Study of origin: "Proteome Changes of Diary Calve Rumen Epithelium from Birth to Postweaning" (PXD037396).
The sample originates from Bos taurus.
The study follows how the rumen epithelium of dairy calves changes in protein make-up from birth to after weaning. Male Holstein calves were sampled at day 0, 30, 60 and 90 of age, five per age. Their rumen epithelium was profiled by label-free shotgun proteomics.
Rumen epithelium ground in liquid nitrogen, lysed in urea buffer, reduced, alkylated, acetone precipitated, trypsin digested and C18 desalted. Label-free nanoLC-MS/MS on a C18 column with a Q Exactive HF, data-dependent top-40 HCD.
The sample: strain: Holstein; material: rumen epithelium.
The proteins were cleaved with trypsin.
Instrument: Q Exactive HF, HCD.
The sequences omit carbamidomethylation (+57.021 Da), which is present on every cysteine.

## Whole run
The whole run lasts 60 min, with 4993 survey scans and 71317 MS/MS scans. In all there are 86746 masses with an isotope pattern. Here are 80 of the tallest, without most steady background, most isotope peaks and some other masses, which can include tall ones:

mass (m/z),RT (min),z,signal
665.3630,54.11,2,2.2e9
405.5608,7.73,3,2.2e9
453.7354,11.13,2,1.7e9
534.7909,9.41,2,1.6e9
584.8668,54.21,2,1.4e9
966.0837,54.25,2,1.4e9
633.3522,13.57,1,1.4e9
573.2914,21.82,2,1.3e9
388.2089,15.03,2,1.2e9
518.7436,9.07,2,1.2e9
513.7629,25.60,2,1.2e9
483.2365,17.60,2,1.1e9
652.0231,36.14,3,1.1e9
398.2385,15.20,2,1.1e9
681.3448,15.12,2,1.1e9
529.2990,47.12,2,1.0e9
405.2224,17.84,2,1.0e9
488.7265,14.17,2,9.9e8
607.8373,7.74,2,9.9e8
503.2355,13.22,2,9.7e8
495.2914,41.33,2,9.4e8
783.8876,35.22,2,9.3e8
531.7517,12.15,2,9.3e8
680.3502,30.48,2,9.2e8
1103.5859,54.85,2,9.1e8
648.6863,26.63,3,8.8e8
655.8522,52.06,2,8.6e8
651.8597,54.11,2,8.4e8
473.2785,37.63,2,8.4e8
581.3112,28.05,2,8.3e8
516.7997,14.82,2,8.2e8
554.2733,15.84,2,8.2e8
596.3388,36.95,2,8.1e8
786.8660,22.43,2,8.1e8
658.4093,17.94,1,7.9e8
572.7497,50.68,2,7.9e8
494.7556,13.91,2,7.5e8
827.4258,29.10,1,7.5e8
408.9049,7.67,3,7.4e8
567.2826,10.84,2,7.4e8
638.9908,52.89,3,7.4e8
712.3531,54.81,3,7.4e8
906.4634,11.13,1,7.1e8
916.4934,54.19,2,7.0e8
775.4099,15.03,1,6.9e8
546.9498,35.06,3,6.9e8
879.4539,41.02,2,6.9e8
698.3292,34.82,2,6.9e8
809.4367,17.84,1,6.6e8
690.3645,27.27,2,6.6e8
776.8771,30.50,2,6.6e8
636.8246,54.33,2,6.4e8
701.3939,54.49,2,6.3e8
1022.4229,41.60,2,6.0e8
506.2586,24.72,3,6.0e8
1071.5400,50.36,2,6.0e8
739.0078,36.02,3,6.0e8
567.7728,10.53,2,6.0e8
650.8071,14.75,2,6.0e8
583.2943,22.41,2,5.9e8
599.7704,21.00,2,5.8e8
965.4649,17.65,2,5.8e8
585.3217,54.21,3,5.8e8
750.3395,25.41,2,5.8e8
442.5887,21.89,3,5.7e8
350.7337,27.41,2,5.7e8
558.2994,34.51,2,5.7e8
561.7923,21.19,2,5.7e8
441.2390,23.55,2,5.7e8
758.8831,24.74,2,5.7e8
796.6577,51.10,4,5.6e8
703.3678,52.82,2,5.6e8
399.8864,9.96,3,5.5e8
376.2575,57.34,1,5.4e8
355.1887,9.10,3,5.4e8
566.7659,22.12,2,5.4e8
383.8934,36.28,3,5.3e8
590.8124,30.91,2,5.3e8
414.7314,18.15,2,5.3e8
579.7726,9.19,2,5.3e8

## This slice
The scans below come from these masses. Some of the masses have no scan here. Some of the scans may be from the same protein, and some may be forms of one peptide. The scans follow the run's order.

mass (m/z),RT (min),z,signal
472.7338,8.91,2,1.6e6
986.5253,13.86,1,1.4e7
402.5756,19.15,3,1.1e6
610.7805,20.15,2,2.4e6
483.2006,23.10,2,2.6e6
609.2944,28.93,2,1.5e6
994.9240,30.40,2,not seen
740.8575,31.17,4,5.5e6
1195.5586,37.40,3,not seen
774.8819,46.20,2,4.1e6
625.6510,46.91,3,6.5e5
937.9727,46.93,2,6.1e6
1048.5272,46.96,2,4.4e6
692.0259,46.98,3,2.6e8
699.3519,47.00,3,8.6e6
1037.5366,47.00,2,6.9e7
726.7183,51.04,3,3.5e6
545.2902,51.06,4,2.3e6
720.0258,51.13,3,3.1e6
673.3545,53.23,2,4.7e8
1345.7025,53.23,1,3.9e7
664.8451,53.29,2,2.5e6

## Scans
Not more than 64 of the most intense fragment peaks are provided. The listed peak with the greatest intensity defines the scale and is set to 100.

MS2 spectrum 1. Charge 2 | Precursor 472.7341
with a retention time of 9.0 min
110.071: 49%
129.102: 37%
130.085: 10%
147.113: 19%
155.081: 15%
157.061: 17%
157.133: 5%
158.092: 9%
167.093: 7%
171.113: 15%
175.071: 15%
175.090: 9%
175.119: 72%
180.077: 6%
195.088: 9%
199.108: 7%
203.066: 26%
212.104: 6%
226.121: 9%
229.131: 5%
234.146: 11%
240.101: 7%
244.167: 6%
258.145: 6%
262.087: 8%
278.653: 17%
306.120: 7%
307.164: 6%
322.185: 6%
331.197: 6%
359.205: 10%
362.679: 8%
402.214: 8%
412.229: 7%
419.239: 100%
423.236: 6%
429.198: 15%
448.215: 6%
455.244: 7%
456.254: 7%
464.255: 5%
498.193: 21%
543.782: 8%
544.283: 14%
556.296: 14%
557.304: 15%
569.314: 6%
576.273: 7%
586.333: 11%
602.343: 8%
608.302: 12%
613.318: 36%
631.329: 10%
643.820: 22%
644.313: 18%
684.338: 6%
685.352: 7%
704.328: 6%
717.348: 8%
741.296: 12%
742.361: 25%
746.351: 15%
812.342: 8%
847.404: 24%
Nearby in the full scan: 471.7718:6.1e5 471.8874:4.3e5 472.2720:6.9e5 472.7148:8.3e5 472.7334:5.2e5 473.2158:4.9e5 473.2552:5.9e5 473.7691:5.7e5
Fragment matches:
y1: 175.119
y3: 423.236
y5: 631.329
y6: 746.351
y7: 847.404
b2: 199.108
y1-NH3: 158.092
y5-H2O: 613.318
y5-H2O^2: 307.164
a2: 171.113
immonium H: 110.071
Best candidate: PTDAHFTR (high, 98%)

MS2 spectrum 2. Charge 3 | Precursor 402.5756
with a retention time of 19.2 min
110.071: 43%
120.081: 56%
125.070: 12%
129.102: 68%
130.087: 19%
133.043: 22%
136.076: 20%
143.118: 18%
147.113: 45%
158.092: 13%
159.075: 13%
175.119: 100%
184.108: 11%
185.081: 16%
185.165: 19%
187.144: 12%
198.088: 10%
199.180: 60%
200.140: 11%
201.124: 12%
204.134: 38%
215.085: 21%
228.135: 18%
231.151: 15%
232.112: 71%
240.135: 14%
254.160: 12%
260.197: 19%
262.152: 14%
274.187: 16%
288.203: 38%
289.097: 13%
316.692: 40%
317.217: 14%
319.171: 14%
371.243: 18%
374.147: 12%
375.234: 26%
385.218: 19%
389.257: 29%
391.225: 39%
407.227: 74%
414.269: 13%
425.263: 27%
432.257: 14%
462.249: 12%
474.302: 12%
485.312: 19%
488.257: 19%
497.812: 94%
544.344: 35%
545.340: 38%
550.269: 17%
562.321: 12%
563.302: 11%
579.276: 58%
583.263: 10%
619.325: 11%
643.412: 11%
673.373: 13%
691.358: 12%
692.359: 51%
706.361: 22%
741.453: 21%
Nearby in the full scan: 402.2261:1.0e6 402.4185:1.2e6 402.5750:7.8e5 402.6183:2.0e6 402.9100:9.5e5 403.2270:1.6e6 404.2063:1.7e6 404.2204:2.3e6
Fragment matches:
y1: 175.119
y2: 262.152
y3: 375.234
y4: 474.302
y5: 545.340
y7: 741.453
y9^2: 497.812
y1-NH3: 158.092
a2: 184.108
Best candidate: NPPRPVAVLSR (high, 99%)

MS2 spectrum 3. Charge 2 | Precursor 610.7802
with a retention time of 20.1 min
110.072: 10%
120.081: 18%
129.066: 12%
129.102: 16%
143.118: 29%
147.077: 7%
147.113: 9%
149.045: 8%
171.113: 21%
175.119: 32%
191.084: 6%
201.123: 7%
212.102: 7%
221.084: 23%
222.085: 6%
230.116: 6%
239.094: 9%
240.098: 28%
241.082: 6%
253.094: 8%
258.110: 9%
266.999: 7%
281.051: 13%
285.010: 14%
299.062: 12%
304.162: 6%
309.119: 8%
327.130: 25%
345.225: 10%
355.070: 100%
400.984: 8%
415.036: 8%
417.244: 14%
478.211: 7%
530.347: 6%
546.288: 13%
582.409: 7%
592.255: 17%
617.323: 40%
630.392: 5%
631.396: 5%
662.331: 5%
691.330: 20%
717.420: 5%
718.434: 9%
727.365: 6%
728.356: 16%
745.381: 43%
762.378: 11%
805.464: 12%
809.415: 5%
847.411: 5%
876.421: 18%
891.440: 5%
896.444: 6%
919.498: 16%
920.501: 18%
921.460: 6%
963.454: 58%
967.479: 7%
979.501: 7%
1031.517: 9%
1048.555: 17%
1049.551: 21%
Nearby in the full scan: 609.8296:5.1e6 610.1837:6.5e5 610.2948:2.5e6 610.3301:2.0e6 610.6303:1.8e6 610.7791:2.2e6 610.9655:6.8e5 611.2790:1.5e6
Fragment matches:
y1: 175.119
y2: 304.162
y3: 417.244
y4: 546.288
y5: 617.323
y6: 745.381
y7: 876.421
y8: 963.454
b2: 258.110
y6-H2O: 727.365
y6-NH3: 728.356
b2-H2O: 240.098
b2-NH3: 241.082
b3-H2O: 327.130
Best candidate: EQSMQAELER (high, 99%)

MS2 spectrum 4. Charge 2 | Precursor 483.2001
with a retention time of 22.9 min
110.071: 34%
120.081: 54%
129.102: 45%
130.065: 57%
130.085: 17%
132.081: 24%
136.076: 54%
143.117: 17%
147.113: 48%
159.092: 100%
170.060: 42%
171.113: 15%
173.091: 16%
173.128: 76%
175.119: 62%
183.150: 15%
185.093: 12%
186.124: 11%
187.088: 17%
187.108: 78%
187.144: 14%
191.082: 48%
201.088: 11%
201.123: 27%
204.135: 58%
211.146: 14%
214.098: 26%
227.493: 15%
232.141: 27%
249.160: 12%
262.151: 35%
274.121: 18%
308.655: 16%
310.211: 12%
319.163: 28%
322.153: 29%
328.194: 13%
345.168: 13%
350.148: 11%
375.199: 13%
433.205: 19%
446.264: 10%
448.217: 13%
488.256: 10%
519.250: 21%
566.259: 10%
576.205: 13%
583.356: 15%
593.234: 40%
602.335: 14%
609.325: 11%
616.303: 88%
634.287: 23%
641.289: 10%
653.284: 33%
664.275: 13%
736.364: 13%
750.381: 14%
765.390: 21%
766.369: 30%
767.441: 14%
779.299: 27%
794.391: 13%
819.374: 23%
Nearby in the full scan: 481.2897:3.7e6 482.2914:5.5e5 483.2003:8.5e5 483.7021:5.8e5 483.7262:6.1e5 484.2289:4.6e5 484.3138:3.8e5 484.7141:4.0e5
Fragment matches:
y1: 147.113
y2: 204.135
y3: 319.163
y4: 433.205
y5: 593.234
y1-H2O: 129.102
y1-NH3: 130.085
y2-H2O: 186.124
y2-NH3: 187.108
y5-NH3: 576.205
a2: 345.168
immonium W: 159.092
Best candidate: WWCNDGK (high, 99%)

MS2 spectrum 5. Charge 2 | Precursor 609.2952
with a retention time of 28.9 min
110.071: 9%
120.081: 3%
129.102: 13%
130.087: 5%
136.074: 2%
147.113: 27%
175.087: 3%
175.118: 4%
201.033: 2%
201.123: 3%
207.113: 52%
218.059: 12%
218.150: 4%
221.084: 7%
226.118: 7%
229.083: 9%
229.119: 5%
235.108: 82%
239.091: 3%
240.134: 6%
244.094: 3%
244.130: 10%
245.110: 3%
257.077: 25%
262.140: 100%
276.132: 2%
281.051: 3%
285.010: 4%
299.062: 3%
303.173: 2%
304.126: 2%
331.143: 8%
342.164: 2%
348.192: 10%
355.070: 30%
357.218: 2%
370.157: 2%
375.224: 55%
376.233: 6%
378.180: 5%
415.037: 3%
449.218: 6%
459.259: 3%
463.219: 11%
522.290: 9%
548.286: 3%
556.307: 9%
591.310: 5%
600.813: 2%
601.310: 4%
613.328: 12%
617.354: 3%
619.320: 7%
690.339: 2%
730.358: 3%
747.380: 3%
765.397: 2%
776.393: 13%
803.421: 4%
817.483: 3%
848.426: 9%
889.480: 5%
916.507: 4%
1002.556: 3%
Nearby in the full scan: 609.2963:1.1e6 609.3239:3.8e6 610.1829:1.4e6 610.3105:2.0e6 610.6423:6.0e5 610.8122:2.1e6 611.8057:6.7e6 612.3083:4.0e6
Fragment matches:
y1: 147.113
y2: 218.150
y3: 378.180
y4: 449.218
y5: 548.286
y6: 619.320
y7: 747.380
y8: 848.426
b2: 257.077
b3: 370.157
y1-H2O: 129.102
y1-NH3: 130.087
y2-NH3: 201.123
y7-NH3: 730.358
a2: 229.083
a3: 342.164
Best candidate: (+26)-DDITQAVACAK (fairly high, 85%)

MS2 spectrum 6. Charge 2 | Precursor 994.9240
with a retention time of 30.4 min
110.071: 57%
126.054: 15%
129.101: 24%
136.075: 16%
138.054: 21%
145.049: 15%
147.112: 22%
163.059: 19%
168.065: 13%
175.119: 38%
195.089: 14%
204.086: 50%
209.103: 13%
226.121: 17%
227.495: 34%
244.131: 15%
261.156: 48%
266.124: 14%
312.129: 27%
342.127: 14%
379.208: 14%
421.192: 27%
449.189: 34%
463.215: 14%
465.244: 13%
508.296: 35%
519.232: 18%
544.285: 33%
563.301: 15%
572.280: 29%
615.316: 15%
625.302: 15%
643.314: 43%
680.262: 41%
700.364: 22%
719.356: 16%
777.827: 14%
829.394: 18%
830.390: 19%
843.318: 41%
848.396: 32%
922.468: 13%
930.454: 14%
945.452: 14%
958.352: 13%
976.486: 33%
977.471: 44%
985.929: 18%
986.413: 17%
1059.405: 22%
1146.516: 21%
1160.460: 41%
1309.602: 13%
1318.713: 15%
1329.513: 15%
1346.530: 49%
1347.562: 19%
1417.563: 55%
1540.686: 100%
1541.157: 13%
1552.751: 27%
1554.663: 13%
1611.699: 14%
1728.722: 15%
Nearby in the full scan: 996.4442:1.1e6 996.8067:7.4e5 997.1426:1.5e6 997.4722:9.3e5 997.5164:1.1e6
Fragment matches:
y1: 147.112
y2: 261.156
y4: 463.215
y6: 680.262
y7: 843.318
y8: 958.352
y9: 1059.405
y10: 1160.460
y11: 1346.530
y12: 1417.563
y13^2: 777.827
b5: 572.280
b6: 643.314
b7: 829.394
b8: 930.454
b10: 1146.516
b11: 1309.602
b15: 1728.722
y1-H2O: 129.101
y2-NH3: 244.131
y11-NH3: 1329.513
b6-H2O: 625.302
a5: 544.285
precursor-H2O^2: 985.929
precursor-NH3^2: 986.413
int(GH): 195.089
int(HA): 209.103
int(GHA): 266.124
int(IGHA): 379.208
immonium H: 110.071
immonium Y: 136.075
Best candidate: YTIGHAWTTDYGCSDNK (high, 99%)

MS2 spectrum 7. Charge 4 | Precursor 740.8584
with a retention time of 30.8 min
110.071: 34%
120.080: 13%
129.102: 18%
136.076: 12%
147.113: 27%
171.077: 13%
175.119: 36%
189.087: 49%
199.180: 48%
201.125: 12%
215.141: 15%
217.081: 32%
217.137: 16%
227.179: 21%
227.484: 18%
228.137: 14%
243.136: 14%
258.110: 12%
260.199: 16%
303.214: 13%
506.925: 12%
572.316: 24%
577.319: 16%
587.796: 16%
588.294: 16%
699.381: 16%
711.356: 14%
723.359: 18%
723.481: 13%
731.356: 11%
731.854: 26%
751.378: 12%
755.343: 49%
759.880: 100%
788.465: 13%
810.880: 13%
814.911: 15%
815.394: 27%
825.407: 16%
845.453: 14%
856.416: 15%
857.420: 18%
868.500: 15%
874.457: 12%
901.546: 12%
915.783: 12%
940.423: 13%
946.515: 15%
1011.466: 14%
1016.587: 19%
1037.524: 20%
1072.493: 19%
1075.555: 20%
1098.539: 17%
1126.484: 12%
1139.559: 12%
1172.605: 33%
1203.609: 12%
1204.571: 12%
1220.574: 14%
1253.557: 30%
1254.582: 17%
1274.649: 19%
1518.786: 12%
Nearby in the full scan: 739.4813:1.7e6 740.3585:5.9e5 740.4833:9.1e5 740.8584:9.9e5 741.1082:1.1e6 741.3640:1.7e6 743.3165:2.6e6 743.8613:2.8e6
Fragment matches:
y1: 147.113
y2: 303.214
y5: 572.316
y8: 845.453
y10: 1075.555
y11: 1203.609
y12: 1274.649
y13^2: 711.356
y14^2: 759.880
y14^3: 506.925
b2: 217.081
b8: 856.416
b10: 1072.493
y1-H2O: 129.102
y14-NH3^2: 751.378
y15-H2O^2: 814.911
y15-NH3^2: 815.394
a2: 189.087
immonium F: 120.080
Best candidate: SEPVKEEGSELEQPFAQETSSVGPDRK (fairly high, 90%)

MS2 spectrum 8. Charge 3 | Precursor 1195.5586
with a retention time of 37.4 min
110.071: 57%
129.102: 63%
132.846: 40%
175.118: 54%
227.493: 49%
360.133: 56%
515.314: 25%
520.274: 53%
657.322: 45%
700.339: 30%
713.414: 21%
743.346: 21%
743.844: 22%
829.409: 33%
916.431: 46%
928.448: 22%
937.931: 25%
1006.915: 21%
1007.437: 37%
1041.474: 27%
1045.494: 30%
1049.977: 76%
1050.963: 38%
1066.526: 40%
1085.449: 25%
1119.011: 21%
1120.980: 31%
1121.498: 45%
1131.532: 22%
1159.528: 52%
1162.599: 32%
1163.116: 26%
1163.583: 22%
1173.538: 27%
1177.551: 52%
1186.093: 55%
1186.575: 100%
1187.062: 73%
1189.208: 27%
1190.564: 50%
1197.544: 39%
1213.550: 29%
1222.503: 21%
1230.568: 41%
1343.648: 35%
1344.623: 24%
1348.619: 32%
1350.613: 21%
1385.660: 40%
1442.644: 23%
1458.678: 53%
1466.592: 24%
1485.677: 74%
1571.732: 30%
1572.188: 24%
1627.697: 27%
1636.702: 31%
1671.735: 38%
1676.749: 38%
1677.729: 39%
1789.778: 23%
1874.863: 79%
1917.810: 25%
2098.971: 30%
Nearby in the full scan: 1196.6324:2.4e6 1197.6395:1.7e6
Fragment matches:
y5: 520.274
y6: 657.322
y8: 829.409
y9: 916.431
y10: 1045.494
y11: 1159.528
y12: 1230.568
y13: 1343.648
y14: 1458.678
y20: 2098.971
y20^2: 1049.977
y23^2: 1197.544
y27^2: 1442.644
y31^2: 1671.735
b6: 700.339
b8: 928.448
b10: 1190.564
b12: 1348.619
b13: 1485.677
b13^2: 743.346
b20^2: 1120.980
b21^2: 1177.551
y1-H2O: 129.102
y12-NH3: 1213.550
y20-NH3^2: 1041.474
y30-NH3^2: 1627.697
b10-NH3: 1173.538
precursor-H2O^3: 1189.208
immonium H: 110.071
b13^2 iso1: 743.844
Best candidate: KLAEEEDLFDSAHPEEGDLDLANESTAHAQSSK picked at isotope +1 (fairly high, 90%)

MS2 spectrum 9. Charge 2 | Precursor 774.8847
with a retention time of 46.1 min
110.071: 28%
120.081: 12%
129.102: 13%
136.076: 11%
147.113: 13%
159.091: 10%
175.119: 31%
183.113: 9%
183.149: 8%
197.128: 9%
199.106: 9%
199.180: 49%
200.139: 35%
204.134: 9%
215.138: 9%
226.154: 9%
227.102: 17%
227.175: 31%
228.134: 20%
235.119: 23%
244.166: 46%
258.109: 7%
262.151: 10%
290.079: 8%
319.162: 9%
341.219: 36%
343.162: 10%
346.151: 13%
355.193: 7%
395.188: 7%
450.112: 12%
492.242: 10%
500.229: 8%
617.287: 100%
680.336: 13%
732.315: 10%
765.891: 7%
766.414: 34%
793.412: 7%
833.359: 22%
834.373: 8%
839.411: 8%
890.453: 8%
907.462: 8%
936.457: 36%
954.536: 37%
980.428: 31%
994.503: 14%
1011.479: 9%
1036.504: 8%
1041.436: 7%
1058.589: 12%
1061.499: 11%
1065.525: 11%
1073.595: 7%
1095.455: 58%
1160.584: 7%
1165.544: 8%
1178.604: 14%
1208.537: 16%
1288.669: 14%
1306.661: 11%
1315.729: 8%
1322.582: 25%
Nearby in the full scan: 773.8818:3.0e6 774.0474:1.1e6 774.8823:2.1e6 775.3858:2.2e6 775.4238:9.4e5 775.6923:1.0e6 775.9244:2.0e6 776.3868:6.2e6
Fragment matches:
y1: 175.119
y2: 262.151
y5: 617.287
y6: 732.315
y7: 833.359
y8: 980.428
y9: 1095.455
y10: 1208.537
y11: 1322.582
b2: 227.175
b3: 341.219
a2: 199.180
int(NID): 343.162
immonium F: 120.081
Best candidate: LINIDFTDPEESR (high, 99%)

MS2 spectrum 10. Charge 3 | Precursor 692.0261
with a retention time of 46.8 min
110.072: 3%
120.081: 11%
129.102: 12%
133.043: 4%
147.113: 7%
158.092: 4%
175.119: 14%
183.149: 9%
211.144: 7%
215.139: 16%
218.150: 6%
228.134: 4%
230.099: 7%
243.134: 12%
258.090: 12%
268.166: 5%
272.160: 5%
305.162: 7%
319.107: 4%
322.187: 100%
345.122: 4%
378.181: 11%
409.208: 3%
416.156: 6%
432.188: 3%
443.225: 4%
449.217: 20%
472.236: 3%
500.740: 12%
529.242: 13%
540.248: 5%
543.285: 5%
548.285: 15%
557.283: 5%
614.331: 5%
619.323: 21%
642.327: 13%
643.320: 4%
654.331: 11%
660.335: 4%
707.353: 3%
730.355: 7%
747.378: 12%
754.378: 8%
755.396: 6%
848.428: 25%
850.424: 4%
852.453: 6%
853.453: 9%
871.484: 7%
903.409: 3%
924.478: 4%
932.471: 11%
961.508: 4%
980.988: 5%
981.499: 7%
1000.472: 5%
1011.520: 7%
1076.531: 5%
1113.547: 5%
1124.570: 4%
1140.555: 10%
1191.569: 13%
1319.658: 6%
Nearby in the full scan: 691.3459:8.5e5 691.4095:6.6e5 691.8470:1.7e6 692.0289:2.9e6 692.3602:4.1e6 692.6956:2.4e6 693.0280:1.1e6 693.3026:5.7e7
Against scan 5, this peptide measures about 856.48 Da heavier. Shared peaks include that scan's y1, y2, y3, y4, y5, y6, y7 and y8. Shifted by that mass: scan 5's b2 to 1113.547 (b10 here).
Fragment matches:
y1: 147.113
y2: 218.150
y3: 378.181
y4: 449.217
y5: 548.285
y6: 619.323
y7: 747.378
y8: 848.428
y9: 961.508
y10: 1076.531
y11: 1191.569
y12: 1319.658
y12^2: 660.335
y16^2: 852.453
y17^2: 932.471
y18^2: 980.988
y18^3: 654.331
b2: 211.144
b5: 529.242
b6: 642.327
b10: 1113.547
b10^2: 557.283
y1-H2O: 129.102
y4-NH3: 432.188
y7-NH3: 730.355
b9-NH3: 981.499
a2: 183.149
a6: 614.331
int(IT): 215.139
int(PC): 258.090
int(SAL): 272.160
int(CSA): 319.107
int(PCS): 345.122
int(PCSA): 416.156
int(LKDD): 472.236
immonium C(cam): 133.043
Best candidate: IPCSALLKDDITQAVACAK (high, 99%)
Probable second peptide in the scan: LEESAVTIMFDK (2+), giving b2 243.134, y3 409.208, y4 540.248, y6 754.378, y7 853.453, y9 1011.520, y10 1140.555

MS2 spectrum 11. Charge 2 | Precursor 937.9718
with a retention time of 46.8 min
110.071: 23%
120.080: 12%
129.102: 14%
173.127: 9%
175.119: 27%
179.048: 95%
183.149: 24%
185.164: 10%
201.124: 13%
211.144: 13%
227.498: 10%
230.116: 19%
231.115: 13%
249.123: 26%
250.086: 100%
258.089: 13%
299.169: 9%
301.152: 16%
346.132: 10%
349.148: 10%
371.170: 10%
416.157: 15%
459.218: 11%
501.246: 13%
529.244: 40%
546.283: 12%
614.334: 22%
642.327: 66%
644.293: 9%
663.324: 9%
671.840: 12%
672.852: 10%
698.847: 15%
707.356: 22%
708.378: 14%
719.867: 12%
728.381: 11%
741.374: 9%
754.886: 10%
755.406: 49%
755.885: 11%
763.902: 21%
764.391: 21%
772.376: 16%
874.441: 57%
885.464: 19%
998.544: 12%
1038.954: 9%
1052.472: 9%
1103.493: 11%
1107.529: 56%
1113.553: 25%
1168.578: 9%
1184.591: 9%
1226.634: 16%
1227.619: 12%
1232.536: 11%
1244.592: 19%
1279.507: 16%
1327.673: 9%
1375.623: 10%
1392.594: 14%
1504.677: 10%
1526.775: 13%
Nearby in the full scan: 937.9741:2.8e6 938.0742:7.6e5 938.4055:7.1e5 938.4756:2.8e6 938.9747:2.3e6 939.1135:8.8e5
Against scan 10, the neutral mass is about 199.13 Da lighter. Shared peaks include that scan's b2, b5, b6 and b10. Moved by the same mass: that scan's y3 to 179.048 (y1 here), y4 to 250.086 (y2 here), y5 to 349.148 (y3 here).
Fragment matches:
y1: 179.048
y2: 250.086
y3: 349.148
b2: 211.144
b3: 371.170
b5: 529.244
b6: 642.327
b7: 755.406
b9: 998.544
b10: 1113.553
b11: 1226.634
b12: 1327.673
b13^2: 728.381
b14: 1526.775
b14^2: 763.902
y10-NH3: 1103.493
b13-NH3^2: 719.867
b14-H2O^2: 754.886
a2: 183.149
a5: 501.246
a6: 614.334
int(PC): 258.089
int(QAV): 299.169
int(TQA): 301.152
int(PCSA): 416.157
Best candidate: IPCSALLKDDITQAVAC (high, 99%)

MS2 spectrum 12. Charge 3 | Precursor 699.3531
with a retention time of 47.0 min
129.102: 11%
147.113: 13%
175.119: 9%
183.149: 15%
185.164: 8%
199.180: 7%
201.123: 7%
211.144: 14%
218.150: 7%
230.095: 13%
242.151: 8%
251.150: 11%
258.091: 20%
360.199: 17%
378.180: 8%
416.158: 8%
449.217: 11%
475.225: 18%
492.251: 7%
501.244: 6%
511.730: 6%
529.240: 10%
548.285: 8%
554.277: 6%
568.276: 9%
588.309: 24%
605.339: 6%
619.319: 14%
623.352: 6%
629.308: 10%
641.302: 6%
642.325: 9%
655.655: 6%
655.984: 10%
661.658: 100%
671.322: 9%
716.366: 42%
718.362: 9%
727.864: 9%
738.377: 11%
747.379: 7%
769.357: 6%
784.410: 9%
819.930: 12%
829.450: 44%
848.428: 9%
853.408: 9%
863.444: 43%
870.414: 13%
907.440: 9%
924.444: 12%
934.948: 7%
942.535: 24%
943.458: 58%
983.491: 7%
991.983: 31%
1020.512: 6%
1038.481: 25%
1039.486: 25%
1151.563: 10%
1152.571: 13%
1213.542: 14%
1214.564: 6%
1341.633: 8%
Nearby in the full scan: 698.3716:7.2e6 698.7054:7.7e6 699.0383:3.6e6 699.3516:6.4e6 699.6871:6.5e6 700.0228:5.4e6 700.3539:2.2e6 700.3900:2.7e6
Compared with scan 10, the neutral mass is about 21.98 Da heavier. Recurring here: scan 10's y1, y2, y3, y4, y5, y6, y7 and y8. Shifted by that mass, divided by the ion's charge: that scan's b10^2 to 568.276, y11 to 1213.542, y12 to 1341.633, y12^2 to 671.322, y16^2 to 863.444.
Fragment matches:
y1: 147.113
y2: 218.150
y3: 378.180
y4: 449.217
y5: 548.285
y6: 619.319
y7: 747.379
y8: 848.428
y11: 1213.542
y12: 1341.633
y12^2: 671.322
y13^2: 727.864
y14^2: 784.410
y15^2: 819.930
y16^2: 863.444
y17^2: 943.458
y17^3: 629.308
y18^2: 991.983
y18^3: 661.658
b2: 211.144
b5: 529.240
b6: 642.325
b10^2: 568.276
y1-H2O: 129.102
y2-NH3: 201.123
y17-NH3^2: 934.948
a2: 183.149
int(AVA): 242.151
int(PCSA): 416.158
Best candidate: IPCSALLKDDITQAVACAK and a sodium ion in place of a proton (+21.982 Da), position not fixed by the fragments (fairly high, 90%)

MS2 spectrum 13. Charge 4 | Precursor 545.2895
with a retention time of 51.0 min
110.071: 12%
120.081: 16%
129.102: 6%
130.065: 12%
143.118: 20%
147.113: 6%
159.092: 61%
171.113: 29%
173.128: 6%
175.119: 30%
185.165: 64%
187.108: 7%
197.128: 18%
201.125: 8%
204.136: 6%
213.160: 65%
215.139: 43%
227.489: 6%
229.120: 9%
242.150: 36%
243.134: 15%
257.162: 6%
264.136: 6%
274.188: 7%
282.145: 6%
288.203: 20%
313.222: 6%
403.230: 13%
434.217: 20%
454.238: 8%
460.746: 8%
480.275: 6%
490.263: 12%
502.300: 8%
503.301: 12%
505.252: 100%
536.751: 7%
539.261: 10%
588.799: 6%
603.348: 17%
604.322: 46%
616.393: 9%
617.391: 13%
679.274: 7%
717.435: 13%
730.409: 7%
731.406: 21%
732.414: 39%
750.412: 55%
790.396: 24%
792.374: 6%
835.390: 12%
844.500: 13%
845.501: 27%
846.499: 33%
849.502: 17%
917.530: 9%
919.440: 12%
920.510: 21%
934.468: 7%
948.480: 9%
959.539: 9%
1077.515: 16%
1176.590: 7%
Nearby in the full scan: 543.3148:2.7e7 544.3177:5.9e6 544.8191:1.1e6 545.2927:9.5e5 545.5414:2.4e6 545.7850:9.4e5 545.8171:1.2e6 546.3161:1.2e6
Fragment matches:
y1: 175.119
y2: 274.188
y3: 434.217
y4: 505.252
y5: 604.322
y6: 790.396
y7: 919.440
b2: 213.160
y2-NH3: 257.162
a2: 185.165
immonium H: 110.071
immonium W: 159.092
Best candidate: VLVPEHEKDVLEWVACVR (fairly high, 90%)
Probable second peptide in the scan: GLAVFISDIR (2+), giving b2 171.113, b3 242.150, y2 288.203, y3 403.230, y4 490.263, y5 603.348, y6 750.412

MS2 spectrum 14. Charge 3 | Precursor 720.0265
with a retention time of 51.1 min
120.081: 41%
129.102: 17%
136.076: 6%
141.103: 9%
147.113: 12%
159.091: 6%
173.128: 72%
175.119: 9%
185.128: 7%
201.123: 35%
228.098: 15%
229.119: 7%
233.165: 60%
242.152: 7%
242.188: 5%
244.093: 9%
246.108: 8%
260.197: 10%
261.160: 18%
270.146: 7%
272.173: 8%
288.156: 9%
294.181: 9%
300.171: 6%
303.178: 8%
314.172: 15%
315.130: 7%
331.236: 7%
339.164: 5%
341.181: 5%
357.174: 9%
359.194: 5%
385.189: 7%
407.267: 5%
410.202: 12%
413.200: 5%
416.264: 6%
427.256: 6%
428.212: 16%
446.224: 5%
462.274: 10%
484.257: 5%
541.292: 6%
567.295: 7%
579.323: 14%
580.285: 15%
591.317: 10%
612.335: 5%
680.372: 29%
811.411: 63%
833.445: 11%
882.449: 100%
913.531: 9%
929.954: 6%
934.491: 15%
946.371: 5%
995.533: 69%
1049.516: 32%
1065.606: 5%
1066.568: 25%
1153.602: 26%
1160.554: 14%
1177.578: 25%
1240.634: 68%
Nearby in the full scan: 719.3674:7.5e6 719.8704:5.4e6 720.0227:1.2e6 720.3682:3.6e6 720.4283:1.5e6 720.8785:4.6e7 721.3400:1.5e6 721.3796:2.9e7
Fragment matches:
y1: 147.113
y2: 260.197
y9: 913.531
y16^2: 929.954
b2: 300.171
y1-H2O: 129.102
y2-H2O: 242.188
y11-NH3: 1153.602
a2: 272.173
immonium Y: 136.076
immonium W: 159.091
Best candidate: LWYCDLHQEPN(deam)GITGILK (low, 45%)

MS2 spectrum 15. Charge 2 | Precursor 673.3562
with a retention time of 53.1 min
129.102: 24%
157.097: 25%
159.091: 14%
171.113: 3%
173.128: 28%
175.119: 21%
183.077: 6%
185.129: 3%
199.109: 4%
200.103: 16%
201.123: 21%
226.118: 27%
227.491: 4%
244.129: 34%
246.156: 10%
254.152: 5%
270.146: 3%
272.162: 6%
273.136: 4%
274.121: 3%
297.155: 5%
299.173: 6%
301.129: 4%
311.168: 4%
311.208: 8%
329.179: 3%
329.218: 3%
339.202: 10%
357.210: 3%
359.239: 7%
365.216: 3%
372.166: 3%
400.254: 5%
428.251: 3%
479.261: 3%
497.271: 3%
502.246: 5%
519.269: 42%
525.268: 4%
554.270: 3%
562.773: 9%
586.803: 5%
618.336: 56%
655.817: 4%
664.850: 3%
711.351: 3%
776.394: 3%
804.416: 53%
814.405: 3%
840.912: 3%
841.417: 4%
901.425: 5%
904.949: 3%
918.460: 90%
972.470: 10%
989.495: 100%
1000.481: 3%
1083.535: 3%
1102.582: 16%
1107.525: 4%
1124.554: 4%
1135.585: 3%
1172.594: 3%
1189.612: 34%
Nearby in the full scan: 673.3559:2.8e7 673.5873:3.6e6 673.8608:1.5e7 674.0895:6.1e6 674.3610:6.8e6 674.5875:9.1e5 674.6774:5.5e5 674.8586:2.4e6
Fragment matches:
y1: 175.119
y2: 246.156
y3: 359.239
y4: 519.269
y5: 618.336
y6: 804.416
y7: 918.460
y8: 989.495
y9: 1102.582
y10: 1189.612
b2: 157.097
b3: 244.129
b4: 357.210
b5: 428.251
y4-NH3: 502.246
y7-NH3: 901.425
y8-NH3: 972.470
y10-NH3: 1172.594
b3-H2O: 226.118
b4-H2O: 339.202
b6-NH3: 525.268
b7-NH3: 711.351
b10-NH3: 1083.535
a2: 129.102
a4: 329.218
a5: 400.254
int(SL-CO): 173.128
int(LA): 185.129
int(SL): 201.123
int(SLA-H2O): 254.152
int(SLA): 272.162
int(NW-CO): 273.136
int(CL): 274.121
int(LAN): 299.173
int(NW): 301.129
int(ANW): 372.166
immonium W: 159.091
Best candidate: GVSLANWVCLAR (high, 99%)

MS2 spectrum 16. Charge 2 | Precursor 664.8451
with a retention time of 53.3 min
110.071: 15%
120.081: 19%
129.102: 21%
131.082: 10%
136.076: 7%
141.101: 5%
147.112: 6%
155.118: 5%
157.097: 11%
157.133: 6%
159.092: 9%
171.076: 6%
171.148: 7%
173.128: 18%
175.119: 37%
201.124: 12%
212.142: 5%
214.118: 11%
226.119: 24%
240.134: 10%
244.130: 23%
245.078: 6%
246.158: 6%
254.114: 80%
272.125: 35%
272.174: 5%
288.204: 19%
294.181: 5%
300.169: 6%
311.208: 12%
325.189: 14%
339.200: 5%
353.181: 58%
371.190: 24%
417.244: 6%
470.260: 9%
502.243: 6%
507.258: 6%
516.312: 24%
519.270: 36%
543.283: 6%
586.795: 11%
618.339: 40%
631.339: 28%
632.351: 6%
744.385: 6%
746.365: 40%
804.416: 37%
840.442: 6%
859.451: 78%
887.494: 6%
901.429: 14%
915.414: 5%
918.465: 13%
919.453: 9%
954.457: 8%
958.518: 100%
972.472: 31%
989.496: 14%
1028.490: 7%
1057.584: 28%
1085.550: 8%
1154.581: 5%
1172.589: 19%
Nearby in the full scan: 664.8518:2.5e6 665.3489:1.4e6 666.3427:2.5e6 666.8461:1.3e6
Fragment matches: none made
Best candidate: no reliable match

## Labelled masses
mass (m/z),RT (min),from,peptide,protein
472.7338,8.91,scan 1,PTDAHFTR,SAFB
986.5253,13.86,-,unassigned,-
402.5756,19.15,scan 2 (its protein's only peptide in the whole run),NPPRPVAVLSR,CLDN17 (rests on one peptide)
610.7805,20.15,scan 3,EQSMQAELER,SAFB
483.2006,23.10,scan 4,WWCNDGK,"Lysozyme C, milk isozyme (Q6B411) (or a close relative)"
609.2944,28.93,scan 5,(+26)-DDITQAVACAK,"Lysozyme C, milk isozyme (Q6B411) (or a close relative)"
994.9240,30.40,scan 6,YTIGHAWTTDYGCSDNK,PREP
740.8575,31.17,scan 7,SEPVKEEGSELEQPFAQETSSVGPDRK,SAFB
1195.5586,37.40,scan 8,KLAEEEDLFDSAHPEEGDLDLANESTAHAQSSK picked at isotope +1,SAFB
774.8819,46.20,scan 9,LINIDFTDPEESR,PREP
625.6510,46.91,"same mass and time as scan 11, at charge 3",IPCSALLKDDITQAVAC,"Lysozyme C, milk isozyme (Q6B411)"
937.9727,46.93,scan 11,IPCSALLKDDITQAVAC,"Lysozyme C, milk isozyme (Q6B411)"
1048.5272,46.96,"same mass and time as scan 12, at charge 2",IPCSALLKDDITQAVACAK with a sodium ion in place of a proton (+21.982 Da) (unlocalised),"Lysozyme C, milk isozyme (Q6B411)"
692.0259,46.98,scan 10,IPCSALLKDDITQAVACAK,"Lysozyme C, milk isozyme (Q6B411)"
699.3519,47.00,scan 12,IPCSALLKDDITQAVACAK with a sodium ion in place of a proton (+21.982 Da); the site is not settled,"Lysozyme C, milk isozyme (Q6B411)"
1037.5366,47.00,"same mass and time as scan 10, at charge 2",IPCSALLKDDITQAVACAK,"Lysozyme C, milk isozyme (Q6B411)"
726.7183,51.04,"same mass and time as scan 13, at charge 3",VLVPEHEKDVLEWVACVR,PREP
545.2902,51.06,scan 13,VLVPEHEKDVLEWVACVR,PREP
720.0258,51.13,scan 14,LWYCDLHQEPN(deam)GITGILK (only a guess),"PREP, if the peptide is right"
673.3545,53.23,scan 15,GVSLANWVCLAR,"Lysozyme C, milk isozyme (Q6B411)"
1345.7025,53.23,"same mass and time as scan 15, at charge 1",GVSLANWVCLAR,"Lysozyme C, milk isozyme (Q6B411)"
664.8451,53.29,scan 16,unassigned,-

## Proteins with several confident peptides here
- Scans 1, 3, 7 and 8: 4 peptides of Scaffold attachment factor B (SAFB, A0AAF6DM79). These scans cover residues 285-343, 687-696 and 952-959 of its 961 residues.
- Scans 4, 5, 10, 11, 12 and 15: 5 peptides of Lysozyme C, milk isozyme (Q6B411). These scans cover residues 40-51, 81-87 and 97-115 of its 148 residues. 2 of the peptides could also come from a close relative.
- Scans 6, 9 and 13: 3 peptides of Prolyl endopeptidase (PREP, Q9XTA2). These scans cover residues 313-325, 328-345 and 589-605 of its 710 residues. Scan 14 may belong here too.